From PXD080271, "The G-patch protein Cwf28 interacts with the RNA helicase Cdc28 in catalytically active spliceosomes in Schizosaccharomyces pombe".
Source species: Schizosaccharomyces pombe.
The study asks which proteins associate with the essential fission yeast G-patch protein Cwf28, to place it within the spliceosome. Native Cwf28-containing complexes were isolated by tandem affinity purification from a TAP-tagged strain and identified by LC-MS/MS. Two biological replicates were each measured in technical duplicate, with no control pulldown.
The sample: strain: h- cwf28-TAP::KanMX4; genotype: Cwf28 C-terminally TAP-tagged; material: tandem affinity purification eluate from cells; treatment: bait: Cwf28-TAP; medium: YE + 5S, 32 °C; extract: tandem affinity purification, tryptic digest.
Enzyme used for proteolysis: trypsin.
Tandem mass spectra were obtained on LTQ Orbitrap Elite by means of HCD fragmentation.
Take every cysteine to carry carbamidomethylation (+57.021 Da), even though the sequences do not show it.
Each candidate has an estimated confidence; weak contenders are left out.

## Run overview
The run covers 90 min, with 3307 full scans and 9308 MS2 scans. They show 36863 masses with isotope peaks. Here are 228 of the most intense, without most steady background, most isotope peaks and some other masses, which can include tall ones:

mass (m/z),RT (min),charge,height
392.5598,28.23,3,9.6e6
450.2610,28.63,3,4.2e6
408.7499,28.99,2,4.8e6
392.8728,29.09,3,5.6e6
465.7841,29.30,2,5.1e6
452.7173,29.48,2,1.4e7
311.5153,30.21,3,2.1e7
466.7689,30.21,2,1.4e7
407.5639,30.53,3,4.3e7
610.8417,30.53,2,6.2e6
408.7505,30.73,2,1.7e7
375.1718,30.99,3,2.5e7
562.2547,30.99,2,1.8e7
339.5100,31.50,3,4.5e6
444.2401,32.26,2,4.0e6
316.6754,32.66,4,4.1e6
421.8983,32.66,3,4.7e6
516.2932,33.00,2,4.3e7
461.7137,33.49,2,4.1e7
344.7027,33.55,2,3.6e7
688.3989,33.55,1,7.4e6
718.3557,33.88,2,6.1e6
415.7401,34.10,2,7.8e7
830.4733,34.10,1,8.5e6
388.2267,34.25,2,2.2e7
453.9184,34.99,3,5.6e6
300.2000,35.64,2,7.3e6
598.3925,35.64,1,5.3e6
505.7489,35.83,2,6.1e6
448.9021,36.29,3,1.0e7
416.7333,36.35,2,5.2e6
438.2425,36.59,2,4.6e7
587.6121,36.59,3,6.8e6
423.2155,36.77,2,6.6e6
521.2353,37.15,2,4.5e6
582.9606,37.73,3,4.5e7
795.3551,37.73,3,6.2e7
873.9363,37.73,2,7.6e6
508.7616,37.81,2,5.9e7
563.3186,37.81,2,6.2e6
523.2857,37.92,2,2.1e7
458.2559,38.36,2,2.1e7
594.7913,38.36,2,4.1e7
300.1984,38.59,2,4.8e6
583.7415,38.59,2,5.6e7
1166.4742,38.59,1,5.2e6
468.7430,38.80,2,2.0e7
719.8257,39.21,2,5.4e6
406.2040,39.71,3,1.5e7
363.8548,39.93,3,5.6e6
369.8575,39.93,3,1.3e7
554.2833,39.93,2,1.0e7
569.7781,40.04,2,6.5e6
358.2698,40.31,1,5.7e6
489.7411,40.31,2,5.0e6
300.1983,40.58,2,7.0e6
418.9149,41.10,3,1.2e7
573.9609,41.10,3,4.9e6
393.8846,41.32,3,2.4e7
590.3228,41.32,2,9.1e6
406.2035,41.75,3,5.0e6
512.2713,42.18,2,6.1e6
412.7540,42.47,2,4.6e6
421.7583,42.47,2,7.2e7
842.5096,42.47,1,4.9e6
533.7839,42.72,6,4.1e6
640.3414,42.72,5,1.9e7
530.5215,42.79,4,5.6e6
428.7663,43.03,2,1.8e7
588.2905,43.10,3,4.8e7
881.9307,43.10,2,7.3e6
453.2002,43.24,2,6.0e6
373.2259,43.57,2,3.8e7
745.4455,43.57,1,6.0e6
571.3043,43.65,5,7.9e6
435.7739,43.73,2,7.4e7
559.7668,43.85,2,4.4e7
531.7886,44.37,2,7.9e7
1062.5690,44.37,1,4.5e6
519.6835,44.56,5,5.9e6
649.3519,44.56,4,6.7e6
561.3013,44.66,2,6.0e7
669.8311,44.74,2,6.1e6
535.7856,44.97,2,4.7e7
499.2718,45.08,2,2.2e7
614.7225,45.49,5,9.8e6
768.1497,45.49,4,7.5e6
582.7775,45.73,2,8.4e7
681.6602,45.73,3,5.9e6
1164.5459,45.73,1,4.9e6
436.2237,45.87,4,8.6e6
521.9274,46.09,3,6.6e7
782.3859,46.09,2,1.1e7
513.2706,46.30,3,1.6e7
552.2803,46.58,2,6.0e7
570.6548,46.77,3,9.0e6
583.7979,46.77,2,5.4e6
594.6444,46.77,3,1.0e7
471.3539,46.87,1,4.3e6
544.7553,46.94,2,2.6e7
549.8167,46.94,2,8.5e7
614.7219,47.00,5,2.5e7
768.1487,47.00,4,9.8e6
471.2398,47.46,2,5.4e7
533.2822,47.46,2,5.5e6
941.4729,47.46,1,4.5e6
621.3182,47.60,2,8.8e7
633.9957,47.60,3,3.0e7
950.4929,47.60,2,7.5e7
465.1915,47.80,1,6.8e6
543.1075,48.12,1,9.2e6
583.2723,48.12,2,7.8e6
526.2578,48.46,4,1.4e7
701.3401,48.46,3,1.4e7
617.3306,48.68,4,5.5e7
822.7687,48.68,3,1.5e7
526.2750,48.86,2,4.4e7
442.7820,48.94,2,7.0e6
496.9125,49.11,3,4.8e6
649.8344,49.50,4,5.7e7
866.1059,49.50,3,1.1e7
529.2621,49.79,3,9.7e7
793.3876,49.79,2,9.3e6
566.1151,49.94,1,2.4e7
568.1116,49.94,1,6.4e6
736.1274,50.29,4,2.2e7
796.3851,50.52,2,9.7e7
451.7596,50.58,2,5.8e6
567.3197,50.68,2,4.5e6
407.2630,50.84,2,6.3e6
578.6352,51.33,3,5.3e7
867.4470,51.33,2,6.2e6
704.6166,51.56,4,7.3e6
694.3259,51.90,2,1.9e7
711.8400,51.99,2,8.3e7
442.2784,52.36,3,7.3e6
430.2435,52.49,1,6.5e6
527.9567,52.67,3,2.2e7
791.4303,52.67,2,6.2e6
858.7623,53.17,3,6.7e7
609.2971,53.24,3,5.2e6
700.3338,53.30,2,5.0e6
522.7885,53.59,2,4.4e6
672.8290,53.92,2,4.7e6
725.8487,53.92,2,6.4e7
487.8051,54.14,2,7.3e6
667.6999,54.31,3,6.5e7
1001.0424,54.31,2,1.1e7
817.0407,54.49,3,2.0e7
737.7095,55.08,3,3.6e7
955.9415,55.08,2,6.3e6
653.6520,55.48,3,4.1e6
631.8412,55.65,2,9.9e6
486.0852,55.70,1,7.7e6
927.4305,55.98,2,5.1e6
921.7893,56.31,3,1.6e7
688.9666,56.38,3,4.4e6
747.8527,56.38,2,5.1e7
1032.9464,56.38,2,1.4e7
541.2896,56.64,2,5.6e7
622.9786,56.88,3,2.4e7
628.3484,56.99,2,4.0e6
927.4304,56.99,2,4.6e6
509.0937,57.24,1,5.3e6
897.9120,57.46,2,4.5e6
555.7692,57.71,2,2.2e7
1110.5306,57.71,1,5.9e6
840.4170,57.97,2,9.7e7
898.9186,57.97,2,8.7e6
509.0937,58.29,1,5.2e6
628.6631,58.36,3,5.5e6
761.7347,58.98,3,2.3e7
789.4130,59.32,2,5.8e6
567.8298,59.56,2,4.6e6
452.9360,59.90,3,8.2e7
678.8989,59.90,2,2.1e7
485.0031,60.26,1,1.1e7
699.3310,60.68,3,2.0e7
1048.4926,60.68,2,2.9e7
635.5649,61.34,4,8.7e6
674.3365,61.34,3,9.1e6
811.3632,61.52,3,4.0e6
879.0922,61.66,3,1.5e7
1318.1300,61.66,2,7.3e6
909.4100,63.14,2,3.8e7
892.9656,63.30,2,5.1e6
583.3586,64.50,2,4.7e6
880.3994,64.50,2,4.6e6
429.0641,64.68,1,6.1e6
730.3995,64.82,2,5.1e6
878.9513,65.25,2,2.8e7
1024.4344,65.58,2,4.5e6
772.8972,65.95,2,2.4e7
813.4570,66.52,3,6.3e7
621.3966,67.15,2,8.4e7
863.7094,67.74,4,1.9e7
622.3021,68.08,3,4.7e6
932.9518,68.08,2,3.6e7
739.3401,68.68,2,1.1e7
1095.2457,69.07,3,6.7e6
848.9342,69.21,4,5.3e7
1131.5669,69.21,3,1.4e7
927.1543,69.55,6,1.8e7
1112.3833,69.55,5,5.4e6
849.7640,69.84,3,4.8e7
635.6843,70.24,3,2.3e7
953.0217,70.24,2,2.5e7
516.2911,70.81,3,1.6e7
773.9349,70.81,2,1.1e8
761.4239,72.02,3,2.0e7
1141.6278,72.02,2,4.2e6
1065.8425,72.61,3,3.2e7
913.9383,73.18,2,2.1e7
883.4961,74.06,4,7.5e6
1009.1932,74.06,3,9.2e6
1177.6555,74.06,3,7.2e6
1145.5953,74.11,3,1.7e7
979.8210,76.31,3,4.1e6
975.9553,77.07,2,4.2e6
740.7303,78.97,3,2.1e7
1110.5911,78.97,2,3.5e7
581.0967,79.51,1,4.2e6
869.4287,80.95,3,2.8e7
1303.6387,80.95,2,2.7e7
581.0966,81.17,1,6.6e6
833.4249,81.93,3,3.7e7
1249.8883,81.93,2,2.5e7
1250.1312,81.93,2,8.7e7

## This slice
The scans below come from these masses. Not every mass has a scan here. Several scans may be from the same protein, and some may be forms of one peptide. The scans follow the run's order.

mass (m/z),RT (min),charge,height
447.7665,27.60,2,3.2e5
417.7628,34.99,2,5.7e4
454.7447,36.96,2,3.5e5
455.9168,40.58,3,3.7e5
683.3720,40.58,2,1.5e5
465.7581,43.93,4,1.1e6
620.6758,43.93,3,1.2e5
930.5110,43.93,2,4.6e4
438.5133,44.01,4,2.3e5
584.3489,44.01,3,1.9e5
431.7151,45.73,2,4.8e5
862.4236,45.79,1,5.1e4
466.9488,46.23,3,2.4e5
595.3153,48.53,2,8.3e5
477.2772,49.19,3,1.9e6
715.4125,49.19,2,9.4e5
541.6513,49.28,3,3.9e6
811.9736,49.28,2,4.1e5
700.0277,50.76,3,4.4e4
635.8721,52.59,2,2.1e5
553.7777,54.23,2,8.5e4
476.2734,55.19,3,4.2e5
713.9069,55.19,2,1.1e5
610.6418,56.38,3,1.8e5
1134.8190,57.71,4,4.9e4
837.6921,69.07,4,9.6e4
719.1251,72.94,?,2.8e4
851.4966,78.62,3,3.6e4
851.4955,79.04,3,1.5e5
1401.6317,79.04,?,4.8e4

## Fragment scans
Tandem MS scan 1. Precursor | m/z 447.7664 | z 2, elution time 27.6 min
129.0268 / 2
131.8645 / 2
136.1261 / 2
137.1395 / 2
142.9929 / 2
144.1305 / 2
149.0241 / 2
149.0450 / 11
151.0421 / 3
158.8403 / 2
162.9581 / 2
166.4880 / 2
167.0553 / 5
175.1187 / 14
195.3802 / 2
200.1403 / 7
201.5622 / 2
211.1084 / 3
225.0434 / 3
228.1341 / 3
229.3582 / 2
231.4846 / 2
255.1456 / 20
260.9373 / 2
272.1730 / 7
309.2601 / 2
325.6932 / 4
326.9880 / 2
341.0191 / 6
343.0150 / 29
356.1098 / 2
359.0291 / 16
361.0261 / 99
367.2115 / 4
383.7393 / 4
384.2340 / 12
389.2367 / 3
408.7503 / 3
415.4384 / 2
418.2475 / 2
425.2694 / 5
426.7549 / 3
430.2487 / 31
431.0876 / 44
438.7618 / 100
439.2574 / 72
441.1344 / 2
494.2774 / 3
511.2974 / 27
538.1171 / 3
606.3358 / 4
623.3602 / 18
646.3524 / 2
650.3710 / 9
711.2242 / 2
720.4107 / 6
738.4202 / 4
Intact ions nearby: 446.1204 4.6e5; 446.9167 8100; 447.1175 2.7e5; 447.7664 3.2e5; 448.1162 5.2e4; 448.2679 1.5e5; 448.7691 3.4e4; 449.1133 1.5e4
Marked peaks: 175.12 -> y1 +R, 272.17 -> y2 +P, 511.30 -> y5 +PAA, 383.74 -> y7(2+) +VR, 228.13 -> b2 +QV, 384.23 -> b3 +R, 623.36 -> b6 +PAA, 720.41 -> b7 +P, 255.15 -> y2-NH3, 494.28 -> y5-NH3, 650.37 -> y6-NH3, 325.69 -> y6-NH3(2+), 211.11 -> b2-NH3, 367.21 -> b3-NH3, 606.34 -> b6-NH3, 200.14 -> a2, 438.76 -> parent-H2O(2+), 439.26 -> parent-NH3(2+)
Best match: QVRPAAPR (strong)
Source protein: Small ribosomal subunit protein eS10B (rps1002, O13614)

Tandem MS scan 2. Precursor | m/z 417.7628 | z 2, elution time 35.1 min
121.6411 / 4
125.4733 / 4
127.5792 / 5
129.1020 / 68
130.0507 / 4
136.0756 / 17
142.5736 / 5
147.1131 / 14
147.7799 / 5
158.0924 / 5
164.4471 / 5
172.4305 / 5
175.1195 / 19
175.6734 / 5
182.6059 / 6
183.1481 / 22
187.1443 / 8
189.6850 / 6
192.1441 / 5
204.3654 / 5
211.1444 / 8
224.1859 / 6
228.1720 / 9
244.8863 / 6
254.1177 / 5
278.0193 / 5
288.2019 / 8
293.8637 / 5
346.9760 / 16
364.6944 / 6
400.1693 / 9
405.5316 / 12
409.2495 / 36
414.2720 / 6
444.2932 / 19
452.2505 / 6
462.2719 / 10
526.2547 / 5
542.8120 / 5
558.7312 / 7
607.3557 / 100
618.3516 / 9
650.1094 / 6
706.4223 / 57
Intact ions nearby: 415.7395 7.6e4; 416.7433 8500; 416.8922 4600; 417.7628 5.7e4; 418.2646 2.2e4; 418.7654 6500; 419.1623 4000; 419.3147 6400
Marked peaks: 175.12 -> y1 +R, 288.20 -> y2 +L, 444.29 -> y4 +GV, 607.36 -> y5 +Y, 706.42 -> y6 +V, 228.17 -> b2 +KV, 158.09 -> y1-NH3, 211.14 -> b2-NH3, 409.25 -> parent-NH3(2+), 136.08 -> immonium Y
Best match: KVYGVLR (very strong)
Source protein: Small nuclear ribonucleoprotein G (smg1, O74966)

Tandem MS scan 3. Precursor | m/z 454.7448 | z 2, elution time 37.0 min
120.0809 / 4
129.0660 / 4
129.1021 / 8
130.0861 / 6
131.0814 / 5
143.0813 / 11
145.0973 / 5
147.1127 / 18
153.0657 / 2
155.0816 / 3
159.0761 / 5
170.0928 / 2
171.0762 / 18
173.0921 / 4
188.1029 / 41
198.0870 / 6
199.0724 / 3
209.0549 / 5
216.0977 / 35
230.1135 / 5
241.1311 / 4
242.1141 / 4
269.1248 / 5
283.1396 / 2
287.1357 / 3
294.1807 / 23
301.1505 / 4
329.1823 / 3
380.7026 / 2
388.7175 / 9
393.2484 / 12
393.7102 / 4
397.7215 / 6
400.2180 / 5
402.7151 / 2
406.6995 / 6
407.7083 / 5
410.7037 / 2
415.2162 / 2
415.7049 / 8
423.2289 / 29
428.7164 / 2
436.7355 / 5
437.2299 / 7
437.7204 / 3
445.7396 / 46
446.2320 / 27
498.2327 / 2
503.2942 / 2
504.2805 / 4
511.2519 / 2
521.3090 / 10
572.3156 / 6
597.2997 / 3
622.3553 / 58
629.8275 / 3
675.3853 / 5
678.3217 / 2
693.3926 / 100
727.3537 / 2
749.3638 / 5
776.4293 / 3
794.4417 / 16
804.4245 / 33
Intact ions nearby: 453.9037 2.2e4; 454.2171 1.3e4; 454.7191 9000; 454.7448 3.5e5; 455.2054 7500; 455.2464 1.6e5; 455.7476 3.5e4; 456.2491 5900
Marked peaks: 147.11 -> y1 +K, 294.18 -> y2 +F, 393.25 -> y3 +V, 521.31 -> y4 +Q, 622.36 -> y5 +T, 693.39 -> y6 +A, 794.44 -> y7 +T, 397.72 -> y7(2+), 216.10 -> b2 +NT, 287.14 -> b3 +A, 129.10 -> y1-H2O, 130.09 -> y1-NH3, 503.29 -> y4-H2O, 504.28 -> y4-NH3, 675.39 -> y6-H2O, 776.43 -> y7-H2O, 388.72 -> y7-H2O(2+), 198.09 -> b2-H2O, 199.07 -> b2-NH3, 269.12 -> b3-H2O, 498.23 -> b5-H2O, 597.30 -> b6-H2O, 188.10 -> a2, 445.74 -> parent-H2O(2+), 446.23 -> parent-NH3(2+), 145.10 -> internal TA-CO, 155.08 -> internal TA-H2O, 173.09 -> internal TA, 230.11 -> internal TQ, 283.14 -> internal ATQ-H2O, 301.15 -> internal ATQ, 329.18 -> internal TQV, 400.22 -> internal ATQV, 120.08 -> immonium F
Best match: NTATQVFK (very strong)
Source protein: Large ribosomal subunit protein eL8 (rpl8, O13672)

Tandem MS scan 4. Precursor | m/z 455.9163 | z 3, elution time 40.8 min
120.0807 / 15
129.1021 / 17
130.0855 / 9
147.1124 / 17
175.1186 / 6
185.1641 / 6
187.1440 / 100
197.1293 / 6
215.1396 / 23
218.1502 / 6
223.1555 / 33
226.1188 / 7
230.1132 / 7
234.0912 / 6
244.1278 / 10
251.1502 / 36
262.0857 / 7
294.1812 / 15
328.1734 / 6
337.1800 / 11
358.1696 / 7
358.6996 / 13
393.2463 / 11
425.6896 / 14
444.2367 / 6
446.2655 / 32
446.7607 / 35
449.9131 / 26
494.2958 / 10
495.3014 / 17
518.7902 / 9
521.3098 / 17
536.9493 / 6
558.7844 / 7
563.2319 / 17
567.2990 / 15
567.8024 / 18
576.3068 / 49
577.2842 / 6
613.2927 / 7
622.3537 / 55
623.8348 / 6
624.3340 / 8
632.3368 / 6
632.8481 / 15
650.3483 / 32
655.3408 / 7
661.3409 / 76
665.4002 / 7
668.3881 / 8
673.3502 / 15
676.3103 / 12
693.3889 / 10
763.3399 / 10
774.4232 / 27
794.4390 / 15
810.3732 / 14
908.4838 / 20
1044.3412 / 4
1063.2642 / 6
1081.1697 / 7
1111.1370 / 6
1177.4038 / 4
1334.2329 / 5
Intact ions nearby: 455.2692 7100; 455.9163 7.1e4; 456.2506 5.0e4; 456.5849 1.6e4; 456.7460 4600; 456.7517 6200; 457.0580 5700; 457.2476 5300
Compared with scan 3, the neutral mass is about 457.25 Da heavier. The peaks in common include scan 3's y1, y2, y3, y4, y5, y6 and y7. Moved by the same mass: scan 3's b2 to 673.35 (b6 here).
Marked peaks: 147.11 -> y1 +K, 294.18 -> y2 +F, 393.25 -> y3 +V, 197.13 -> y3(2+), 521.31 -> y4 +Q, 622.35 -> y5 +T, 693.39 -> y6 +A, 794.44 -> y7 +T, 908.48 -> y8 +N, 518.79 -> y9(2+) +K, 576.31 -> y10(2+) +D, 632.85 -> y11(2+) +L, 215.14 -> b2 +TL, 673.35 -> b6, 337.18 -> b6(2+), 129.10 -> y1-H2O, 130.09 -> y1-NH3, 567.30 -> y10-H2O(2+), 623.83 -> y11-H2O(2+), 624.33 -> y11-NH3(2+), 655.34 -> b6-H2O, 328.17 -> b6-H2O(2+), 187.14 -> a2, 449.91 -> parent-H2O(3+), 230.11 -> internal TQ, 244.13 -> internal DK, 358.17 -> internal DKN, 120.08 -> immonium F, 567.80 -> y10-H2O(2+)+i
Best match: TLDKNTATQVFK (very strong)
Source protein: Large ribosomal subunit protein eL8 (rpl8, O13672)

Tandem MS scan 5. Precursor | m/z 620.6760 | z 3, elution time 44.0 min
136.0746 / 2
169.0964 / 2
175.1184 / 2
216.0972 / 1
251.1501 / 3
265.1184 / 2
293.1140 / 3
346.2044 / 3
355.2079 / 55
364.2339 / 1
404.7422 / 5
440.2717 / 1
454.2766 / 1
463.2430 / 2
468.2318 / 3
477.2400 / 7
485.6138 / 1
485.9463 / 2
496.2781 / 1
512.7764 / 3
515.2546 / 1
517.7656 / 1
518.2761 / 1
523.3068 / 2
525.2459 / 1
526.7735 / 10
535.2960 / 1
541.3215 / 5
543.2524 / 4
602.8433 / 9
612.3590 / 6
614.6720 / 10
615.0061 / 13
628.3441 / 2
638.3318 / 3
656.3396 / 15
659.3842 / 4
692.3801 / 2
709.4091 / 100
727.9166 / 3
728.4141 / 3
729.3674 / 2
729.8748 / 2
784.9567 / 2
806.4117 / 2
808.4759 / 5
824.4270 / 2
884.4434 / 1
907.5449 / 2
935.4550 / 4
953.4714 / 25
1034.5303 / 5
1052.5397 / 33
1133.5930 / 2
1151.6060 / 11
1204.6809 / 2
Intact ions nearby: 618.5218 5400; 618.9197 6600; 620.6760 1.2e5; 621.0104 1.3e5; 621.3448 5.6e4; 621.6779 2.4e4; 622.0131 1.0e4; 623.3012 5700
Marked peaks: 175.12 -> y1 +R, 440.27 -> y3 +HK, 541.32 -> y4 +T, 612.36 -> y5 +A, 709.41 -> y6 +P, 355.21 -> y6(2+), 808.48 -> y7 +V, 404.74 -> y7(2+), 907.54 -> y8 +V, 454.28 -> y8(2+), 1204.68 -> y11 +PAE, 602.84 -> y11(2+), 659.38 -> y12(2+) +L, 727.92 -> y13(2+) +H, 485.61 -> y13(3+), 293.11 -> b2 +EY, 543.25 -> b4 +LH, 656.34 -> b5 +L, 824.43 -> b7 +PA, 953.47 -> b8 +E, 477.24 -> b8(2+), 1052.54 -> b9 +V, 526.77 -> b9(2+), 1151.61 -> b10 +V, 523.31 -> y4-H2O, 692.38 -> y6-NH3, 346.20 -> y6-H2O(2+), 525.25 -> b4-H2O, 638.33 -> b5-H2O, 806.41 -> b7-H2O, 935.46 -> b8-H2O, 468.23 -> b8-H2O(2+), 1034.53 -> b9-H2O, 517.77 -> b9-H2O(2+), 1133.59 -> b10-H2O, 265.12 -> a2, 628.34 -> a5, 614.67 -> parent-H2O(3+), 169.10 -> internal PA, 251.15 -> internal LH, 364.23 -> internal LHL, 496.28 -> internal PAEVV, 535.30 -> internal PATHK, 136.07 -> immonium Y, 485.95 -> y13(3+)+i, 615.01 -> parent-H2O(3+)+i, 728.41 -> y13(2+)+i
Best match: EYLHLPAEVVPATHKR (very strong)
Source protein: Small ribosomal subunit protein eS10B (rps1002, O13614) (or a close relative)

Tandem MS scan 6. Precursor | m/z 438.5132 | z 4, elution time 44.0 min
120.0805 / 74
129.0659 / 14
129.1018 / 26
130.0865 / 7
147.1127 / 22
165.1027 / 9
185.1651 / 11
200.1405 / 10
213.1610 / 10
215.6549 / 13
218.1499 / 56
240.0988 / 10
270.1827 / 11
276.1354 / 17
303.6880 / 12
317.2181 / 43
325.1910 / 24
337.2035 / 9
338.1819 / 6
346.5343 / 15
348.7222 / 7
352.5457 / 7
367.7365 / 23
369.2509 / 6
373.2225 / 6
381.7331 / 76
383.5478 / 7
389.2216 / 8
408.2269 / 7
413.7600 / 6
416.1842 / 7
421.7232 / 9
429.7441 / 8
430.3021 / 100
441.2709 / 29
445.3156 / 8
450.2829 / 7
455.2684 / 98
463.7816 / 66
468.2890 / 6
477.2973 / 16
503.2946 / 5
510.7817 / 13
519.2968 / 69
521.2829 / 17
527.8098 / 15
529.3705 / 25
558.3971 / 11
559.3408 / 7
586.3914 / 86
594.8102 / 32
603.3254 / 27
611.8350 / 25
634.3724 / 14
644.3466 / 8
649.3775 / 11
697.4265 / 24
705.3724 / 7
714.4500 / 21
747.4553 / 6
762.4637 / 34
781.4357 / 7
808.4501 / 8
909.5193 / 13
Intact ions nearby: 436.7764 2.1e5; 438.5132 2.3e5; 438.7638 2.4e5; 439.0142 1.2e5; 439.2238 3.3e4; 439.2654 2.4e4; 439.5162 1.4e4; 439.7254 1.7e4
Marked peaks: 147.11 -> y1 +K, 218.15 -> y2 +A, 317.22 -> y3 +V, 430.30 -> y4 +L, 215.65 -> y4(2+), 529.37 -> y5 +V, 586.39 -> y6 +G, 714.45 -> y7 +Q, 200.14 -> b2 +KA, 450.28 -> b4 +IH, 649.38 -> b6 +QA, 325.19 -> b6(2+), 762.46 -> b7 +L, 381.73 -> b7(2+), 455.27 -> b8(2+) +F, 519.30 -> b9(2+) +Q, 346.53 -> b9(3+), 389.22 -> b10(3+) +Q, 611.84 -> b11(2+) +G, 408.23 -> b11(3+), 129.10 -> y1-H2O, 130.09 -> y1-NH3, 697.43 -> y7-NH3, 373.22 -> b7-NH3(2+), 510.78 -> b9-NH3(2+), 603.33 -> b11-NH3(2+), 185.17 -> internal VL-CO, 213.16 -> internal VL, 270.18 -> internal GVL, 276.14 -> internal FQ, 369.25 -> internal GVLV, 120.08 -> immonium F
Best match: KAIHQALFQQGVLVAK (very strong)
Source protein: Small ribosomal subunit protein eS10B (rps1002, O13614)

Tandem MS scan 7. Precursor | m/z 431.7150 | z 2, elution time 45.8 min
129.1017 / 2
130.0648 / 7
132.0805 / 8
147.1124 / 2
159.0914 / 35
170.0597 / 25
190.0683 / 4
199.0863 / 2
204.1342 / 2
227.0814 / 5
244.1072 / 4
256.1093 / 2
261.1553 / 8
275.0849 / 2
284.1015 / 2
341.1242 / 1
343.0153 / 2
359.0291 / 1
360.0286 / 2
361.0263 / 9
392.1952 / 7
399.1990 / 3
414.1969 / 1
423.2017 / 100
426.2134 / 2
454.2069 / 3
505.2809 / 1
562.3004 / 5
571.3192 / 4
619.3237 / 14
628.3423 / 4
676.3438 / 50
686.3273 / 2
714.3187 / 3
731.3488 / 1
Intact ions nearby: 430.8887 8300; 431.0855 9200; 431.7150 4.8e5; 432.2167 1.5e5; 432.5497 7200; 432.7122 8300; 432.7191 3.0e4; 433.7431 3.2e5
Marked peaks: 147.11 -> y1 +K, 204.13 -> y2 +G, 261.16 -> y3 +G, 392.20 -> y4 +M, 505.28 -> y5 +I, 562.30 -> y6 +G, 619.32 -> y7 +G, 676.34 -> y8 +G, 244.11 -> b2 +WG, 129.10 -> y1-H2O, 423.20 -> parent-NH3(2+), 159.09 -> immonium W
Best match: WGGGIMGGK (very strong)
Source protein: Large ribosomal subunit protein eL8 (rpl8, O13672)

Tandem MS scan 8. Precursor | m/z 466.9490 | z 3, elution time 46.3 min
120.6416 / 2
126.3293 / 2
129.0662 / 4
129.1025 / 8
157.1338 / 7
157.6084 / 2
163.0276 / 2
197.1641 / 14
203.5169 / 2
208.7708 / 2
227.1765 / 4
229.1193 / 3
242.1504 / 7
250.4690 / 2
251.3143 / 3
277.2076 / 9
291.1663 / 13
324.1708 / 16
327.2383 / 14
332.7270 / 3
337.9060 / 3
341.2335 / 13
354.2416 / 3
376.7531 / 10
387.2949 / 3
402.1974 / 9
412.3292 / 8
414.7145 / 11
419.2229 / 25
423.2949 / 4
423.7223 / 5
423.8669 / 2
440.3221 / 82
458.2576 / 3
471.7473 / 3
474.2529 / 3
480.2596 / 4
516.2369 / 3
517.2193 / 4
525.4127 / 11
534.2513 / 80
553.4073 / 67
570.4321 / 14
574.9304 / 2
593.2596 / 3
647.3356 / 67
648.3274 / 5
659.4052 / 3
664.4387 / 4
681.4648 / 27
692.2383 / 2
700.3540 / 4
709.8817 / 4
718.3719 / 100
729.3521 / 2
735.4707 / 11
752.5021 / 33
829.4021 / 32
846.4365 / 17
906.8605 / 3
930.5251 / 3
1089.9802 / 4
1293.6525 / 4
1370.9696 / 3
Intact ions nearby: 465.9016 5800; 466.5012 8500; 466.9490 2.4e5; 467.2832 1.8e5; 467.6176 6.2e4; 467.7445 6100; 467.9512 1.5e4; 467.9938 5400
Marked peaks: 291.17 -> y3 +GSK, 419.22 -> y4 +Q, 534.25 -> y5 +D, 647.34 -> y6 +I, 324.17 -> y6(2+), 718.37 -> y7 +A, 846.44 -> y8 +Q, 423.72 -> y8(2+), 480.26 -> y9(2+) +L, 327.24 -> b3 +KVV, 440.32 -> b4 +I, 553.41 -> b5 +L, 277.21 -> b5(2+), 681.46 -> b6 +Q, 341.23 -> b6(2+), 752.50 -> b7 +A, 376.75 -> b7(2+), 129.10 -> y1-H2O, 402.20 -> y4-NH3, 516.24 -> y5-H2O, 517.22 -> y5-NH3, 700.35 -> y7-H2O, 829.40 -> y8-NH3, 414.71 -> y8-H2O(2+), 471.75 -> y9-NH3(2+), 423.29 -> b4-NH3, 664.44 -> b6-NH3, 332.73 -> b6-NH3(2+), 735.47 -> b7-NH3, 412.33 -> a4, 525.41 -> a5, 227.18 -> internal IL, 229.12 -> internal ID, 242.15 -> internal LQ
Best match: KVVILQAIDQGSK (very strong)
Source protein: Large ribosomal subunit protein eL27A (rpl2701, O14388)

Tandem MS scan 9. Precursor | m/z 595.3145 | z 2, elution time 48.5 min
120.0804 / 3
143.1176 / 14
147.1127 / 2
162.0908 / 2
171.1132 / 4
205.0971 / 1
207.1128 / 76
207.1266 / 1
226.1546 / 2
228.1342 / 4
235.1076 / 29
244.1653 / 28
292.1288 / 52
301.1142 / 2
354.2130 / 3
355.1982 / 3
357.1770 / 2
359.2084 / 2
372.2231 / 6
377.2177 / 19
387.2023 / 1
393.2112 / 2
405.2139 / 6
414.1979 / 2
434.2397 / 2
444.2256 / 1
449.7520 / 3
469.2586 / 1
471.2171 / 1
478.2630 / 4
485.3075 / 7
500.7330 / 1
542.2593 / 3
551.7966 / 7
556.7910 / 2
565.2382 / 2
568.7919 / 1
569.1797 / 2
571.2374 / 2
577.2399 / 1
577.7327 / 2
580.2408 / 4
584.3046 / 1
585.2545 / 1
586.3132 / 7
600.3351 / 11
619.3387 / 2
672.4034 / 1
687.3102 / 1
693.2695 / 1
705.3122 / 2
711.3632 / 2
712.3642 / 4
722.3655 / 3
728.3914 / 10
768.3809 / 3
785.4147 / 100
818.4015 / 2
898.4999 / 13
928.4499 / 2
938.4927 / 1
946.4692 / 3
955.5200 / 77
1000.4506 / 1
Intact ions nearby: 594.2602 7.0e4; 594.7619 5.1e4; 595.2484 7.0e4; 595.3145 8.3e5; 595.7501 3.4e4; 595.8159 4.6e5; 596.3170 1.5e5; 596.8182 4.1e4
Marked peaks: 147.11 -> y1 +K, 244.17 -> y2 +P, 372.22 -> y3 +Q, 485.31 -> y4 +I, 600.34 -> y5 +D, 728.39 -> y6 +Q, 785.41 -> y7 +G, 393.21 -> y7(2+), 898.50 -> y8 +I, 449.75 -> y8(2+), 955.52 -> y9 +G, 478.26 -> y9(2+), 551.80 -> y10(2+) +F, 235.11 -> b2 +SF, 292.13 -> b3 +G, 405.21 -> b4 +I, 818.40 -> b8, 946.47 -> b9 +Q, 226.15 -> y2-H2O, 354.21 -> y3-H2O, 355.20 -> y3-NH3, 711.36 -> y6-NH3, 768.38 -> y7-NH3, 938.49 -> y9-NH3, 469.26 -> y9-H2O(2+), 387.20 -> b4-H2O, 444.23 -> b5-H2O, 687.31 -> b7-H2O, 928.45 -> b9-H2O, 207.11 -> a2, 377.22 -> a4, 586.31 -> parent-H2O(2+), 143.12 -> internal GI-CO, 171.11 -> internal GI, 205.10 -> internal FG, 228.13 -> internal GIG, 301.11 -> internal GQD, 357.18 -> internal QDI, 414.20 -> internal IGQD, 120.08 -> immonium F
Best match: SFGIGQDIQPK (very strong)
Source protein: Large ribosomal subunit protein eL8 (rpl8, O13672)

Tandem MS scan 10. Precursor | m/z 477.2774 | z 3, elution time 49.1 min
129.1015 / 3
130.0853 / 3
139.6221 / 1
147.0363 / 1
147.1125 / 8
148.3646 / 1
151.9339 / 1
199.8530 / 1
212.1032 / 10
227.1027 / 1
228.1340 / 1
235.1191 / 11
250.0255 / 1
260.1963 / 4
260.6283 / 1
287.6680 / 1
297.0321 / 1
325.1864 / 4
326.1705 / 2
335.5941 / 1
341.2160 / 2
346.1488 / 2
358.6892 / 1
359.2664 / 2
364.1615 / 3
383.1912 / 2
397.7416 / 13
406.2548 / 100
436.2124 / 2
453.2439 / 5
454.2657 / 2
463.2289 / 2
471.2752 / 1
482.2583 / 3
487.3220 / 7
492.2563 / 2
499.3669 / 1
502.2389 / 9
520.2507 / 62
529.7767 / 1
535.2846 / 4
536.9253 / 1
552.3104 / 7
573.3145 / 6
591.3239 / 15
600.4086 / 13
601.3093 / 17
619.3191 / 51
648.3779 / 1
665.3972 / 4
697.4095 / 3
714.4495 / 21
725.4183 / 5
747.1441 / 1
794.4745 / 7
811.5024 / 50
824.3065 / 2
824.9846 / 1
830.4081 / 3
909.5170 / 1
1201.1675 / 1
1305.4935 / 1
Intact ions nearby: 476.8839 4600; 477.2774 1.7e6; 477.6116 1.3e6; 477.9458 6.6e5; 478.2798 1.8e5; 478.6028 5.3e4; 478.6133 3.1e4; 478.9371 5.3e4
Marked peaks: 147.11 -> y1 +K, 260.20 -> y2 +I, 359.27 -> y3 +V, 487.32 -> y4 +Q, 600.41 -> y5 +L, 714.45 -> y6 +N, 811.50 -> y7 +P, 406.25 -> y7(2+), 235.12 -> b2 +HP, 364.16 -> b3 +E, 463.23 -> b4 +V, 520.25 -> b5 +G, 260.63 -> b5(2+), 619.32 -> b6 +V, 358.69 -> b7(2+) +P, 830.41 -> b8 +N, 129.10 -> y1-H2O, 130.09 -> y1-NH3, 794.47 -> y7-NH3, 397.74 -> y7-NH3(2+), 346.15 -> b3-H2O, 502.24 -> b5-H2O, 601.31 -> b6-H2O, 492.26 -> a5, 591.32 -> a6, 471.28 -> parent-H2O(3+), 212.10 -> internal PN, 227.10 -> internal PE, 228.13 -> internal NL, 325.19 -> internal PNL, 326.17 -> internal PEV, 341.22 -> internal LQV, 383.19 -> internal PEVG, 453.24 -> internal PNLQ, 482.26 -> internal PEVGV, 552.31 -> internal PNLQV, 665.40 -> internal PNLQVI
Best match: HPEVGVPNLQVIK (very strong)
Source protein: Small ribosomal subunit protein eS10B (rps1002, O13614) (or a close relative)

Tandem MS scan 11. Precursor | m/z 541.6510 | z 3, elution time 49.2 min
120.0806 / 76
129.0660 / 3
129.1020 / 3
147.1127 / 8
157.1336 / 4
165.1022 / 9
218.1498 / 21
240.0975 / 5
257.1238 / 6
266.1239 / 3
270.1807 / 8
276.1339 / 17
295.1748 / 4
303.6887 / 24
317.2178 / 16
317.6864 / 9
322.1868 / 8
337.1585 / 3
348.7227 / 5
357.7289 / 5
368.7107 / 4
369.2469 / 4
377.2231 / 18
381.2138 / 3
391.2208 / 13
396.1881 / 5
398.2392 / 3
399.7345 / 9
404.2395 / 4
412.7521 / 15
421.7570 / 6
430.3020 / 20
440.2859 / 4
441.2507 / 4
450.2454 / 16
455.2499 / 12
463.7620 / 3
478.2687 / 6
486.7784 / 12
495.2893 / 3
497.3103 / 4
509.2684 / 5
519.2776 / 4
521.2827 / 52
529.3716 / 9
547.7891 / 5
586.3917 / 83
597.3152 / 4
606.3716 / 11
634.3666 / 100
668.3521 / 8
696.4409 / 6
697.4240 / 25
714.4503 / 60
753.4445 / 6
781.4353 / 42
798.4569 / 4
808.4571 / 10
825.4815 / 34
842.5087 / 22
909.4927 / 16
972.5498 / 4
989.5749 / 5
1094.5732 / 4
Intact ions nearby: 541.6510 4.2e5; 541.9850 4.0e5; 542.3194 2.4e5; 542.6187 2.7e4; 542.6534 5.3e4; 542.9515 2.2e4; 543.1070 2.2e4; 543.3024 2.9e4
Compared with scan 6, the neutral mass is about 128.09 Da lighter. The peaks in common include scan 6's y1, y2, y3, y4, y5, y6 and y7. Shifted by that mass, divided by the ion's charge: scan 6's b4 to 322.19 (b3 here), b6 to 521.28 (b5 here), b7 to 634.37 (b6 here), b7(2+) to 317.69 (b6(2+) here), b8(2+) to 391.22 (b7(2+) here).
Marked peaks: 147.11 -> y1 +K, 218.15 -> y2 +A, 317.22 -> y3 +V, 430.30 -> y4 +L, 529.37 -> y5 +V, 586.39 -> y6 +G, 714.45 -> y7 +Q, 357.73 -> y7(2+), 842.51 -> y8 +Q, 421.76 -> y8(2+), 989.57 -> y9 +F, 495.29 -> y9(2+), 322.19 -> b3 +AIH, 450.25 -> b4 +Q, 521.28 -> b5 +A, 634.37 -> b6 +L, 317.69 -> b6(2+), 781.44 -> b7 +F, 391.22 -> b7(2+), 909.49 -> b8 +Q, 455.25 -> b8(2+), 519.28 -> b9(2+) +Q, 1094.57 -> b10 +G, 547.79 -> b10(2+), 129.10 -> y1-H2O, 697.42 -> y7-NH3, 825.48 -> y8-NH3, 972.55 -> y9-NH3, 486.78 -> y9-NH3(2+), 157.13 -> a2, 606.37 -> a6, 753.44 -> a7, 257.12 -> internal QQ, 266.12 -> internal HQ, 270.18 -> internal GVL, 276.13 -> internal FQ, 337.16 -> internal HQA, 369.25 -> internal GVLV, 398.24 -> internal QGVL, 120.08 -> immonium F
Best match: AIHQALFQQGVLVAK (very strong)
Source protein: Small ribosomal subunit protein eS10B (rps1002, O13614)

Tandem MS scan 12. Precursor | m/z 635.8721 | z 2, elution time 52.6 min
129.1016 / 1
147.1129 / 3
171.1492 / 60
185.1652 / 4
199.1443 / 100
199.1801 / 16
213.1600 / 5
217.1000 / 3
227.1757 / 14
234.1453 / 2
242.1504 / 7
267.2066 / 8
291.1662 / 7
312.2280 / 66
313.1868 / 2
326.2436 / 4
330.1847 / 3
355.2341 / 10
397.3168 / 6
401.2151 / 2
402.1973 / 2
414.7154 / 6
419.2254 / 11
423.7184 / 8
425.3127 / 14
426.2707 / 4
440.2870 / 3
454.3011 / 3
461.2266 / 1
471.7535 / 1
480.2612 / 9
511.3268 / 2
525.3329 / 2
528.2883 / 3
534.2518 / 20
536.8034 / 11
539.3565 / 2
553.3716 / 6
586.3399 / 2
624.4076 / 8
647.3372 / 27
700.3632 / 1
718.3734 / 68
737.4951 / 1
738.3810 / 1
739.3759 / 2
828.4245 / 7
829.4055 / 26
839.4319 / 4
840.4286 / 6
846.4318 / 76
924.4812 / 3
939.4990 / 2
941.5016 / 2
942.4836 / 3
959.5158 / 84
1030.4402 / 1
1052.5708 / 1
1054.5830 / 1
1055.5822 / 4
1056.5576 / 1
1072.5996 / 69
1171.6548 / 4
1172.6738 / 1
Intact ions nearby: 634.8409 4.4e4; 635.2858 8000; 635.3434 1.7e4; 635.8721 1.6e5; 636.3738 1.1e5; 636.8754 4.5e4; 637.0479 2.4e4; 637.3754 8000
Compared with scan 8, the neutral mass is about 128.10 Da lighter. The peaks in common include scan 8's y3, y4, y5, y6, y7, y8, y8(2+) and y9(2+). Shifted by that mass: that scan's b3 to 199.14 (b2 here), b4 to 312.23 (b3 here), b5 to 425.31 (b4 here), b6 to 553.37 (b5 here), b7 to 624.41 (b6 here).
Marked peaks: 147.11 -> y1 +K, 234.15 -> y2 +S, 291.17 -> y3 +G, 419.23 -> y4 +Q, 534.25 -> y5 +D, 647.34 -> y6 +I, 718.37 -> y7 +A, 846.43 -> y8 +Q, 423.72 -> y8(2+), 959.52 -> y9 +L, 480.26 -> y9(2+), 1072.60 -> y10 +I, 536.80 -> y10(2+), 586.34 -> y11(2+) +V, 199.14 -> b2 +VV, 312.23 -> b3 +I, 425.31 -> b4 +L, 553.37 -> b5 +Q, 624.41 -> b6 +A, 737.50 -> b7 +I, 129.10 -> y1-H2O, 401.22 -> y4-H2O, 402.20 -> y4-NH3, 700.36 -> y7-H2O, 828.42 -> y8-H2O, 829.41 -> y8-NH3, 414.72 -> y8-H2O(2+), 941.50 -> y9-H2O, 942.48 -> y9-NH3, 471.75 -> y9-NH3(2+), 1054.58 -> y10-H2O, 1055.58 -> y10-NH3, 528.29 -> y10-NH3(2+), 171.15 -> a2, 397.32 -> a4, 185.17 -> internal VI-CO, 199.18 -> internal IL-CO, 213.16 -> internal VI, 227.18 -> internal IL, 242.15 -> internal LQ, 313.19 -> internal LQA, 326.24 -> internal VIL, 355.23 -> internal ILQ, 426.27 -> internal ILQA, 454.30 -> internal VILQ
Best match: VVILQAIDQGSK (very strong)
Source protein: Large ribosomal subunit protein eL27A (rpl2701, O14388)

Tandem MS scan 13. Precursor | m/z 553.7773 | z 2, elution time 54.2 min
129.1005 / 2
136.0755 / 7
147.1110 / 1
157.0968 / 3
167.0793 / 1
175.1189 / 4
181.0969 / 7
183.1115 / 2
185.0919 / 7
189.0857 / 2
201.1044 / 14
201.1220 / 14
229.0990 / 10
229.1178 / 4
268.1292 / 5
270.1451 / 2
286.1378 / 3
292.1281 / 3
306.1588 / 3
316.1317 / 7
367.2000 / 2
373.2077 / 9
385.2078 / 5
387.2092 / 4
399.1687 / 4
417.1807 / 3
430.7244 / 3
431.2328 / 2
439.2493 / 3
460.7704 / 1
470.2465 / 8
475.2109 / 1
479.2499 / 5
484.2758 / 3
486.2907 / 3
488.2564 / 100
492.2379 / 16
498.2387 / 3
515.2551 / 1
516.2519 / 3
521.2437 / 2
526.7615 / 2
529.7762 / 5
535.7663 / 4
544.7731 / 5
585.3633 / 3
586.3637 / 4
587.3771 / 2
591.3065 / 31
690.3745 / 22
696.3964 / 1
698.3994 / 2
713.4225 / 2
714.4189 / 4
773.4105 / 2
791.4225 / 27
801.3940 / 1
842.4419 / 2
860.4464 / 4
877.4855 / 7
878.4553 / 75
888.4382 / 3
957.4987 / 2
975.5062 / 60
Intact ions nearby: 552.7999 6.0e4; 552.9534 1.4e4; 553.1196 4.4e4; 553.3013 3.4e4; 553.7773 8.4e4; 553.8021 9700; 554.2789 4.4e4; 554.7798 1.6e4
Marked peaks: 175.12 -> y1 +R, 306.16 -> y2 +M, 492.24 -> y3 +W, 591.31 -> y4 +V, 690.37 -> y5 +V, 791.42 -> y6 +T, 878.46 -> y7 +S, 975.51 -> y8 +P, 488.26 -> y8(2+), 229.10 -> b2 +MP, 316.13 -> b3 +S, 417.18 -> b4 +T, 516.25 -> b5 +V, 801.39 -> b7 +VW, 475.21 -> y3-NH3, 773.41 -> y6-H2O, 387.21 -> y6-H2O(2+), 860.45 -> y7-H2O, 430.72 -> y7-H2O(2+), 957.50 -> y8-H2O, 479.25 -> y8-H2O(2+), 399.17 -> b4-H2O, 498.24 -> b5-H2O, 201.10 -> a2, 544.77 -> parent-H2O(2+), 157.10 -> internal PS-CO, 167.08 -> internal PS-H2O, 183.11 -> internal TV-H2O, 185.09 -> internal PS, 189.09 -> internal ST, 201.12 -> internal TV, 268.13 -> internal PST-H2O, 286.14 -> internal PST, 385.21 -> internal PSTV, 484.28 -> internal PSTVV
Best match: MPSTVVWMR (very strong)
Source protein: Large ribosomal subunit protein eL19B (rpl1902, O42699)
Looks chimeric with: DLYQVLPEK (2+, m/z 552.80): 147.11 -> y1, 229.12 -> b2, 373.21 -> y3, 486.29 -> y4, 585.36 -> y5, 713.42 -> y6

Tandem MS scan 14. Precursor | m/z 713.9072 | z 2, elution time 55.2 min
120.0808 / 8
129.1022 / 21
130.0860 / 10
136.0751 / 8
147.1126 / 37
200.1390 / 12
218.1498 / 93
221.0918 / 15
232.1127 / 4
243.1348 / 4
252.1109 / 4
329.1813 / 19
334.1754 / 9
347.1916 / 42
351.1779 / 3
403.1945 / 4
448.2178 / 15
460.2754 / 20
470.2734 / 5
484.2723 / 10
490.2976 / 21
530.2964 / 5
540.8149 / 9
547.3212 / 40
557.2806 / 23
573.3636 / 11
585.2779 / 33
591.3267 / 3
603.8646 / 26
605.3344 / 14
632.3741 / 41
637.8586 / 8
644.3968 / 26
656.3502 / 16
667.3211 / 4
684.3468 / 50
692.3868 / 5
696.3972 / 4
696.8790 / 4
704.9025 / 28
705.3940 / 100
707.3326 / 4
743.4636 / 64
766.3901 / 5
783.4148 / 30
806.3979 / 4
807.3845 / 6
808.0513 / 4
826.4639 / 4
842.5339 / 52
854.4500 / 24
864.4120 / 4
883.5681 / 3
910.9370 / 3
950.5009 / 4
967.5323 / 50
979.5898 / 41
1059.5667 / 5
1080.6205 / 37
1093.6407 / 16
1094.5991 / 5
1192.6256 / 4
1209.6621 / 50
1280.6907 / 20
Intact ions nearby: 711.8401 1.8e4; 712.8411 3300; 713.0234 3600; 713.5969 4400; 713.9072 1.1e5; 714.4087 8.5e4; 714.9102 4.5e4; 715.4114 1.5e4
Marked peaks: 147.11 -> y1 +K, 218.15 -> y2 +A, 347.19 -> y3 +E, 460.28 -> y4 +I, 573.36 -> y5 +L, 644.40 -> y6 +A, 743.46 -> y7 +V, 842.53 -> y8 +V, 979.59 -> y9 +H, 490.30 -> y9(2+), 1093.64 -> y10 +N, 547.32 -> y10(2+), 603.86 -> y11(2+) +L, 632.37 -> y12(2+) +G, 221.09 -> b2 +YG, 334.18 -> b3 +L, 448.22 -> b4 +N, 585.28 -> b5 +H, 684.35 -> b6 +V, 783.41 -> b7 +V, 854.45 -> b8 +A, 967.53 -> b9 +L, 484.27 -> b9(2+), 1080.62 -> b10 +I, 540.81 -> b10(2+), 1209.66 -> b11 +E, 605.33 -> b11(2+), 1280.69 -> b12 +A, 129.10 -> y1-H2O, 130.09 -> y1-NH3, 200.14 -> y2-H2O, 329.18 -> y3-H2O, 667.32 -> b6-NH3, 766.39 -> b7-NH3, 950.50 -> b9-NH3, 1192.63 -> b11-NH3, 557.28 -> a5, 656.35 -> a6, 704.90 -> parent-H2O(2+), 705.39 -> parent-NH3(2+), 243.13 -> internal IE, 252.11 -> internal NH, 351.18 -> internal NHV, 136.08 -> immonium Y
Best match: YGLNHVVALIEAK (very strong)
Source protein: Large ribosomal subunit protein eL8 (rpl8, O13672)

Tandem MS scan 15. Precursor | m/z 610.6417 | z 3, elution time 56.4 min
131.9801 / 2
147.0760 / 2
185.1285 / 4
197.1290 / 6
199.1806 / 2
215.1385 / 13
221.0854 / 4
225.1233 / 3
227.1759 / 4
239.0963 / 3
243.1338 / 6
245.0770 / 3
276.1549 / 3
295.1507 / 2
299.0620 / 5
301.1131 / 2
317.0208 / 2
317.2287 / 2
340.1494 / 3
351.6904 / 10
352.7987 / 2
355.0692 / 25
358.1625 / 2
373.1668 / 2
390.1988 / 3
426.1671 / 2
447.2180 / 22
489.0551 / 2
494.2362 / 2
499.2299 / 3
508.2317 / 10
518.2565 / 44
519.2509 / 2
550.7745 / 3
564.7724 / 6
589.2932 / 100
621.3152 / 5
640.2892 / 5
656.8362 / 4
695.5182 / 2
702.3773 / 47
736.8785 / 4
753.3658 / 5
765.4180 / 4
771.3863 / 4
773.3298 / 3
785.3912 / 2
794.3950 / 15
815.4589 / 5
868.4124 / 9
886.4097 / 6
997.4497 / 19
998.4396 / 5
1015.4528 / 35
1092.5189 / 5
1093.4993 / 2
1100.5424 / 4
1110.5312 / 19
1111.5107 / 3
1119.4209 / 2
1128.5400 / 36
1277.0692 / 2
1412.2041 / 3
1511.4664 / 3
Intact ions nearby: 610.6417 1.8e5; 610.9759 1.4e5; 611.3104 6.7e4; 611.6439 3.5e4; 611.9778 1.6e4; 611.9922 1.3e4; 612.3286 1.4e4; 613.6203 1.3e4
Marked peaks: 276.15 -> y2 +EK, 390.20 -> y3 +N, 447.22 -> y4 +G, 518.26 -> y5 +A, 589.29 -> y6 +A, 295.15 -> y6(2+), 702.38 -> y7 +I, 351.69 -> y7(2+), 815.46 -> y8 +L, 736.88 -> y14(2+), 794.40 -> y15(2+) +D, 243.13 -> b2 +EL, 358.16 -> b3 +D, 771.39 -> b7, 886.41 -> b8 +D, 1015.45 -> b9 +E, 508.23 -> b9(2+), 1128.54 -> b10 +L, 564.77 -> b10(2+), 621.32 -> b11(2+) +I, 656.84 -> b12(2+) +A, 373.17 -> y3-NH3, 785.39 -> y15-H2O(2+), 225.12 -> b2-H2O, 340.15 -> b3-H2O, 640.29 -> b6-H2O, 868.41 -> b8-H2O, 997.45 -> b9-H2O, 998.44 -> b9-NH3, 499.23 -> b9-H2O(2+), 1110.53 -> b10-H2O, 1111.51 -> b10-NH3, 215.14 -> a2, 1100.54 -> a10, 185.13 -> internal IA, 199.18 -> internal LI-CO, 227.18 -> internal LI, 245.08 -> internal DE, 301.11 -> internal GNE
Best match: ELDGKDIDELIAAGNEK (very strong)
Source protein: Large ribosomal subunit protein P2C (rpp203, O14317)

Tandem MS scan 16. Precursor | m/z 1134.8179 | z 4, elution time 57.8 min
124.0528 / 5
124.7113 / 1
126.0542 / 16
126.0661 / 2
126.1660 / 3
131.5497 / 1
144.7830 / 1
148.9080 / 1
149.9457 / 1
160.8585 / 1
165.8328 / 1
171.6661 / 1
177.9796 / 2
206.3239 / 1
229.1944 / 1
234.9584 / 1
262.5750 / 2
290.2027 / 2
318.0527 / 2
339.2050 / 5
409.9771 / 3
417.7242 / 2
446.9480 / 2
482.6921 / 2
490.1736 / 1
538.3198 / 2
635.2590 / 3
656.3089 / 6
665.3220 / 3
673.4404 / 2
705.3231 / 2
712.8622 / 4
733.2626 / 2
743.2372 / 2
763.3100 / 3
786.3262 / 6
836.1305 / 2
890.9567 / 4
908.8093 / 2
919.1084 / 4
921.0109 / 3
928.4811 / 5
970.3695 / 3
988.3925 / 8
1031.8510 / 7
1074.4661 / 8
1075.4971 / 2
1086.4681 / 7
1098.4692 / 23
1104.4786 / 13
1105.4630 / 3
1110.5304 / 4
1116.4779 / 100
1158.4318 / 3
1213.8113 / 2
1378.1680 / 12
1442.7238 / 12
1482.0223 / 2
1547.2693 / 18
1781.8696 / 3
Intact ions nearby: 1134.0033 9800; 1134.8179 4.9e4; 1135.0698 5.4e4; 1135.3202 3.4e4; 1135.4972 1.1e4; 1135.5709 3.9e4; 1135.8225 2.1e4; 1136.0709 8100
Marked peaks: nothing assigned
Best match: unidentified

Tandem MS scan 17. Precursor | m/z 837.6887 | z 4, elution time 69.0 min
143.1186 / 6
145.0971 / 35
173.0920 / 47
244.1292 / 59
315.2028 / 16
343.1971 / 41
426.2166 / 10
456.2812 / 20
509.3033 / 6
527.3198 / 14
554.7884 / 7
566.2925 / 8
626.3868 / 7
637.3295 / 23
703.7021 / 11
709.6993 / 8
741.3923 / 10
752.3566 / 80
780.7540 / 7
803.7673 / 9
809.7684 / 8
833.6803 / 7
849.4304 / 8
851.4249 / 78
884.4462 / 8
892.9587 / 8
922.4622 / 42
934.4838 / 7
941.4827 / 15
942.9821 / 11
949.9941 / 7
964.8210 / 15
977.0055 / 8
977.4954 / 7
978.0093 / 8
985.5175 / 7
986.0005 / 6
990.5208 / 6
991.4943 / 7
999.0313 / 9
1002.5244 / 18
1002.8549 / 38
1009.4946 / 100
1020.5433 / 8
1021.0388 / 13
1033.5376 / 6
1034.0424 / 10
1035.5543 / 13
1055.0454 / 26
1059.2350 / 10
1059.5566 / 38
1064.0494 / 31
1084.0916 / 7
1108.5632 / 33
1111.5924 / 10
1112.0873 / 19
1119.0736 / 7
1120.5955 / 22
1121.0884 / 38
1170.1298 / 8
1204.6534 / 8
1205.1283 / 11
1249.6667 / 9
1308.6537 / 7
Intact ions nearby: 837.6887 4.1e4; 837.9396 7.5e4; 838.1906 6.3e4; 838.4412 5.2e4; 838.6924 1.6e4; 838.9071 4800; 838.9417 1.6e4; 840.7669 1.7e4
Marked peaks: 566.29 -> y5, 637.33 -> y6 +A, 752.36 -> y7 +D, 851.42 -> y8 +V, 426.22 -> y8(2+), 922.46 -> y9 +A, 1009.49 -> y10 +S, 1108.56 -> y11 +V, 554.79 -> y11(2+), 964.82 -> y27(3+), 1002.52 -> y28(3+) +L, 173.09 -> b2 +TA, 244.13 -> b3 +A, 343.20 -> b4 +V, 456.28 -> b5 +L, 527.32 -> b6 +A, 626.39 -> b7 +V, 1064.05 -> b20(2+), 709.70 -> b20(3+), 1120.60 -> b21(2+) +I, 1170.13 -> b22(2+) +V, 509.30 -> b6-H2O, 1055.05 -> b20-H2O(2+), 1111.59 -> b21-H2O(2+), 1112.09 -> b21-NH3(2+), 1205.13 -> b23-NH3(2+), 145.10 -> a2, 315.20 -> a4, 1002.85 -> y28(3+)+i, 1121.09 -> b21(2+)+i
Best match: TAAVLAVTEVREEDKNELASIVSAVDANFSAK (strong)
Source protein: Large ribosomal subunit protein eL8 (rpl8, O13672)

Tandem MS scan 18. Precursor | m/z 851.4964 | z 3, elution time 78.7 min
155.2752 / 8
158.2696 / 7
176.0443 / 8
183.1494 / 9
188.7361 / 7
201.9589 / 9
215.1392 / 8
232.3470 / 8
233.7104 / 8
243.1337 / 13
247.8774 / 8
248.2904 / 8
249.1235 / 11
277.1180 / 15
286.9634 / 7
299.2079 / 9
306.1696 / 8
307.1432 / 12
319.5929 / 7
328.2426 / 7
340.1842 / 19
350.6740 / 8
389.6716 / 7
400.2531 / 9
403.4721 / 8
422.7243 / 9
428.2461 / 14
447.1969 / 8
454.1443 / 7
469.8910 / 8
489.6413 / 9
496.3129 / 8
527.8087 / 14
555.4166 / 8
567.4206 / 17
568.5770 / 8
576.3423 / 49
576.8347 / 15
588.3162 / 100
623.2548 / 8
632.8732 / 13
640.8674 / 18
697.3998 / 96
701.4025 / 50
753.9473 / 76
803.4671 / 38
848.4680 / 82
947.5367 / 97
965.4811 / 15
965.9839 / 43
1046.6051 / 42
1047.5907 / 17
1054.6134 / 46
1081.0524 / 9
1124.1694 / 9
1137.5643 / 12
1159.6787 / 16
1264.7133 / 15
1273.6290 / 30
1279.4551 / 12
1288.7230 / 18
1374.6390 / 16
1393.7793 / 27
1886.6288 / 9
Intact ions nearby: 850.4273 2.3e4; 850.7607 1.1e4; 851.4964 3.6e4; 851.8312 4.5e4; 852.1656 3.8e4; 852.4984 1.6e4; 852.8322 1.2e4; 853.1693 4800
Marked peaks: 307.14 -> y2 +CK, 588.32 -> y5 +PAL, 701.40 -> y6 +L, 848.47 -> y7 +F, 947.54 -> y8 +V, 1046.61 -> y9 +V, 1159.68 -> y10 +L, 1288.72 -> y11 +E, 567.42 -> b5, 1054.61 -> b10, 527.81 -> b10(2+), 576.34 -> b11(2+) +P, 632.87 -> b12(2+) +I, 1393.78 -> b13 +E, 697.40 -> b13(2+), 753.95 -> b14(2+) +L, 803.47 -> b15(2+) +V, 215.14 -> internal IE-CO, 243.13 -> internal IE, 340.18 -> internal PIE
Best match: KLVLIASDVDPIELVVFLPALCK (very strong)
Source protein: Large ribosomal subunit protein eL8 (rpl8, O13672)

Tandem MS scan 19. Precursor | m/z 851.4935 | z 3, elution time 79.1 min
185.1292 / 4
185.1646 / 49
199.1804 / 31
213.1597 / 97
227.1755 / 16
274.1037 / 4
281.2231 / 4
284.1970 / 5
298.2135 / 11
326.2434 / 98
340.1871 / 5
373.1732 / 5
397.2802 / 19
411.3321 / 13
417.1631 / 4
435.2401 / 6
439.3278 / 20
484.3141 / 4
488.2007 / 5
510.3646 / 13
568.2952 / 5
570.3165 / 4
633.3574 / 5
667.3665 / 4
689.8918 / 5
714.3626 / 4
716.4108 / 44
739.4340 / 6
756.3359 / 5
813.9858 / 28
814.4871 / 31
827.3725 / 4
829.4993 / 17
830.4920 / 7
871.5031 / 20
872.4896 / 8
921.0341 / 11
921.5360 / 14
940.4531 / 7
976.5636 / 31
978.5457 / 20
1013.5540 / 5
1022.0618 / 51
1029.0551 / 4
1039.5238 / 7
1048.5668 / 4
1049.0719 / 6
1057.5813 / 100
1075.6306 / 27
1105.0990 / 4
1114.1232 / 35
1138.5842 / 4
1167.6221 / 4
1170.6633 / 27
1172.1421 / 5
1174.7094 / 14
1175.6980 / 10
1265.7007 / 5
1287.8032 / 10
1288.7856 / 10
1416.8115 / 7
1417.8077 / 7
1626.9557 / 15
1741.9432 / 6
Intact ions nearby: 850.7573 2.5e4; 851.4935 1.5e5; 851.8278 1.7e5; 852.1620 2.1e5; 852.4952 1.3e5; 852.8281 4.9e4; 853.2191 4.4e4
Marked peaks: 435.24 -> y3 +CKK, 716.41 -> y6 +PAL, 829.50 -> y7 +L, 976.56 -> y8 +F, 1075.63 -> y9 +V, 1174.71 -> y10 +V, 1626.96 -> y14, 813.99 -> y14(2+), 871.50 -> y15(2+) +D, 921.03 -> y16(2+) +V, 978.55 -> y17(2+) +D, 1022.06 -> y18(2+) +S, 1057.58 -> y19(2+) +A, 1114.12 -> y20(2+) +I, 1170.66 -> y21(2+) +L, 213.16 -> b2 +LV, 326.24 -> b3 +L, 439.33 -> b4 +I, 510.36 -> b5 +A, 1265.70 -> b12, 1013.55 -> y18-NH3(2+), 1048.57 -> y19-H2O(2+), 1049.07 -> y19-NH3(2+), 185.16 -> a2, 411.33 -> a4, 185.13 -> internal IA, 199.18 -> internal LI-CO, 227.18 -> internal LI, 274.10 -> internal ASD, 298.21 -> internal LIA, 340.19 -> internal PIE, 373.17 -> internal ASDV, 397.28 -> internal VLIA, 417.16 -> internal SDVD, 814.49 -> y14(2+)+i, 921.54 -> y16(2+)+i
Best match: LVLIASDVDPIELVVFLPALCKK (very strong)
Source protein: Large ribosomal subunit protein eL8 (rpl8, O13672)

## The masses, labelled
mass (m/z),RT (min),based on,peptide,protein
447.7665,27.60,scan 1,QVRPAAPR,rps1002
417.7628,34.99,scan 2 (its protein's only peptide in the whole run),KVYGVLR,smg1 (rests on one peptide)
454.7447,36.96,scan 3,NTATQVFK,rpl8
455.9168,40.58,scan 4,TLDKNTATQVFK,rpl8
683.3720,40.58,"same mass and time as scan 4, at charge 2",TLDKNTATQVFK,rpl8
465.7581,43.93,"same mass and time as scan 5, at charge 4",EYLHLPAEVVPATHKR,rps1002 (or a close relative)
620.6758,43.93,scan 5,EYLHLPAEVVPATHKR,rps1002 (or a close relative)
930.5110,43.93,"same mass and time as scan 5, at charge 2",EYLHLPAEVVPATHKR,rps1002 (or a close relative)
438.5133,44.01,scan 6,KAIHQALFQQGVLVAK,rps1002
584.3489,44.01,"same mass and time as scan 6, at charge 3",KAIHQALFQQGVLVAK,rps1002
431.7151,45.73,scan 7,WGGGIMGGK,rpl8
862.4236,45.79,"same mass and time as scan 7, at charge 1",WGGGIMGGK,rpl8
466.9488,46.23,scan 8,KVVILQAIDQGSK,rpl2701
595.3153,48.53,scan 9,SFGIGQDIQPK,rpl8
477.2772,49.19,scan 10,HPEVGVPNLQVIK,rps1002 (or a close relative)
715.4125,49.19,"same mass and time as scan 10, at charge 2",HPEVGVPNLQVIK,rps1002 (or a close relative)
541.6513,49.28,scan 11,AIHQALFQQGVLVAK,rps1002
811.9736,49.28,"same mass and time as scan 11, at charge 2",AIHQALFQQGVLVAK,rps1002
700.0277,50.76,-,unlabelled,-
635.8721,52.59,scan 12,VVILQAIDQGSK,rpl2701
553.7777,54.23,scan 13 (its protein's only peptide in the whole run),MPSTVVWMR,rpl1902 (rests on one peptide)
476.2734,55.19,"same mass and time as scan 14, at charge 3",YGLNHVVALIEAK,rpl8
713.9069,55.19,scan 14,YGLNHVVALIEAK,rpl8
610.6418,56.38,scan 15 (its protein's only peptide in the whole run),ELDGKDIDELIAAGNEK,rpp203 (rests on one peptide)
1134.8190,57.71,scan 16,unlabelled,-
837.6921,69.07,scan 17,TAAVLAVTEVREEDKNELASIVSAVDANFSAK,rpl8
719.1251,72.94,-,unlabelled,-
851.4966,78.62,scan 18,KLVLIASDVDPIELVVFLPALCK,rpl8
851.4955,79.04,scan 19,LVLIASDVDPIELVVFLPALCKK,rpl8
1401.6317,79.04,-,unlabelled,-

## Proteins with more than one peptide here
- Scans 1, 5, 6, 10 and 11: 5 peptides of Small ribosomal subunit protein eS10B (rps1002, O13614). These scans cover residues 9-24, 32-44 and 78-101 of its 147 residues. 2 of the peptides could also come from a close relative.
- Scans 3, 4, 7, 9, 14, 17, 18 and 19: 8 peptides of Large ribosomal subunit protein eL8 (rpl8, O13672). These scans cover residues 33-43, 81-92, 134-146, 149-172, 194-225 and 233-241 of its 259 residues.
- Scans 8 and 12: 2 peptides of Large ribosomal subunit protein eL27A (rpl2701, O14388). These scans cover residues 22-34 of its 136 residues.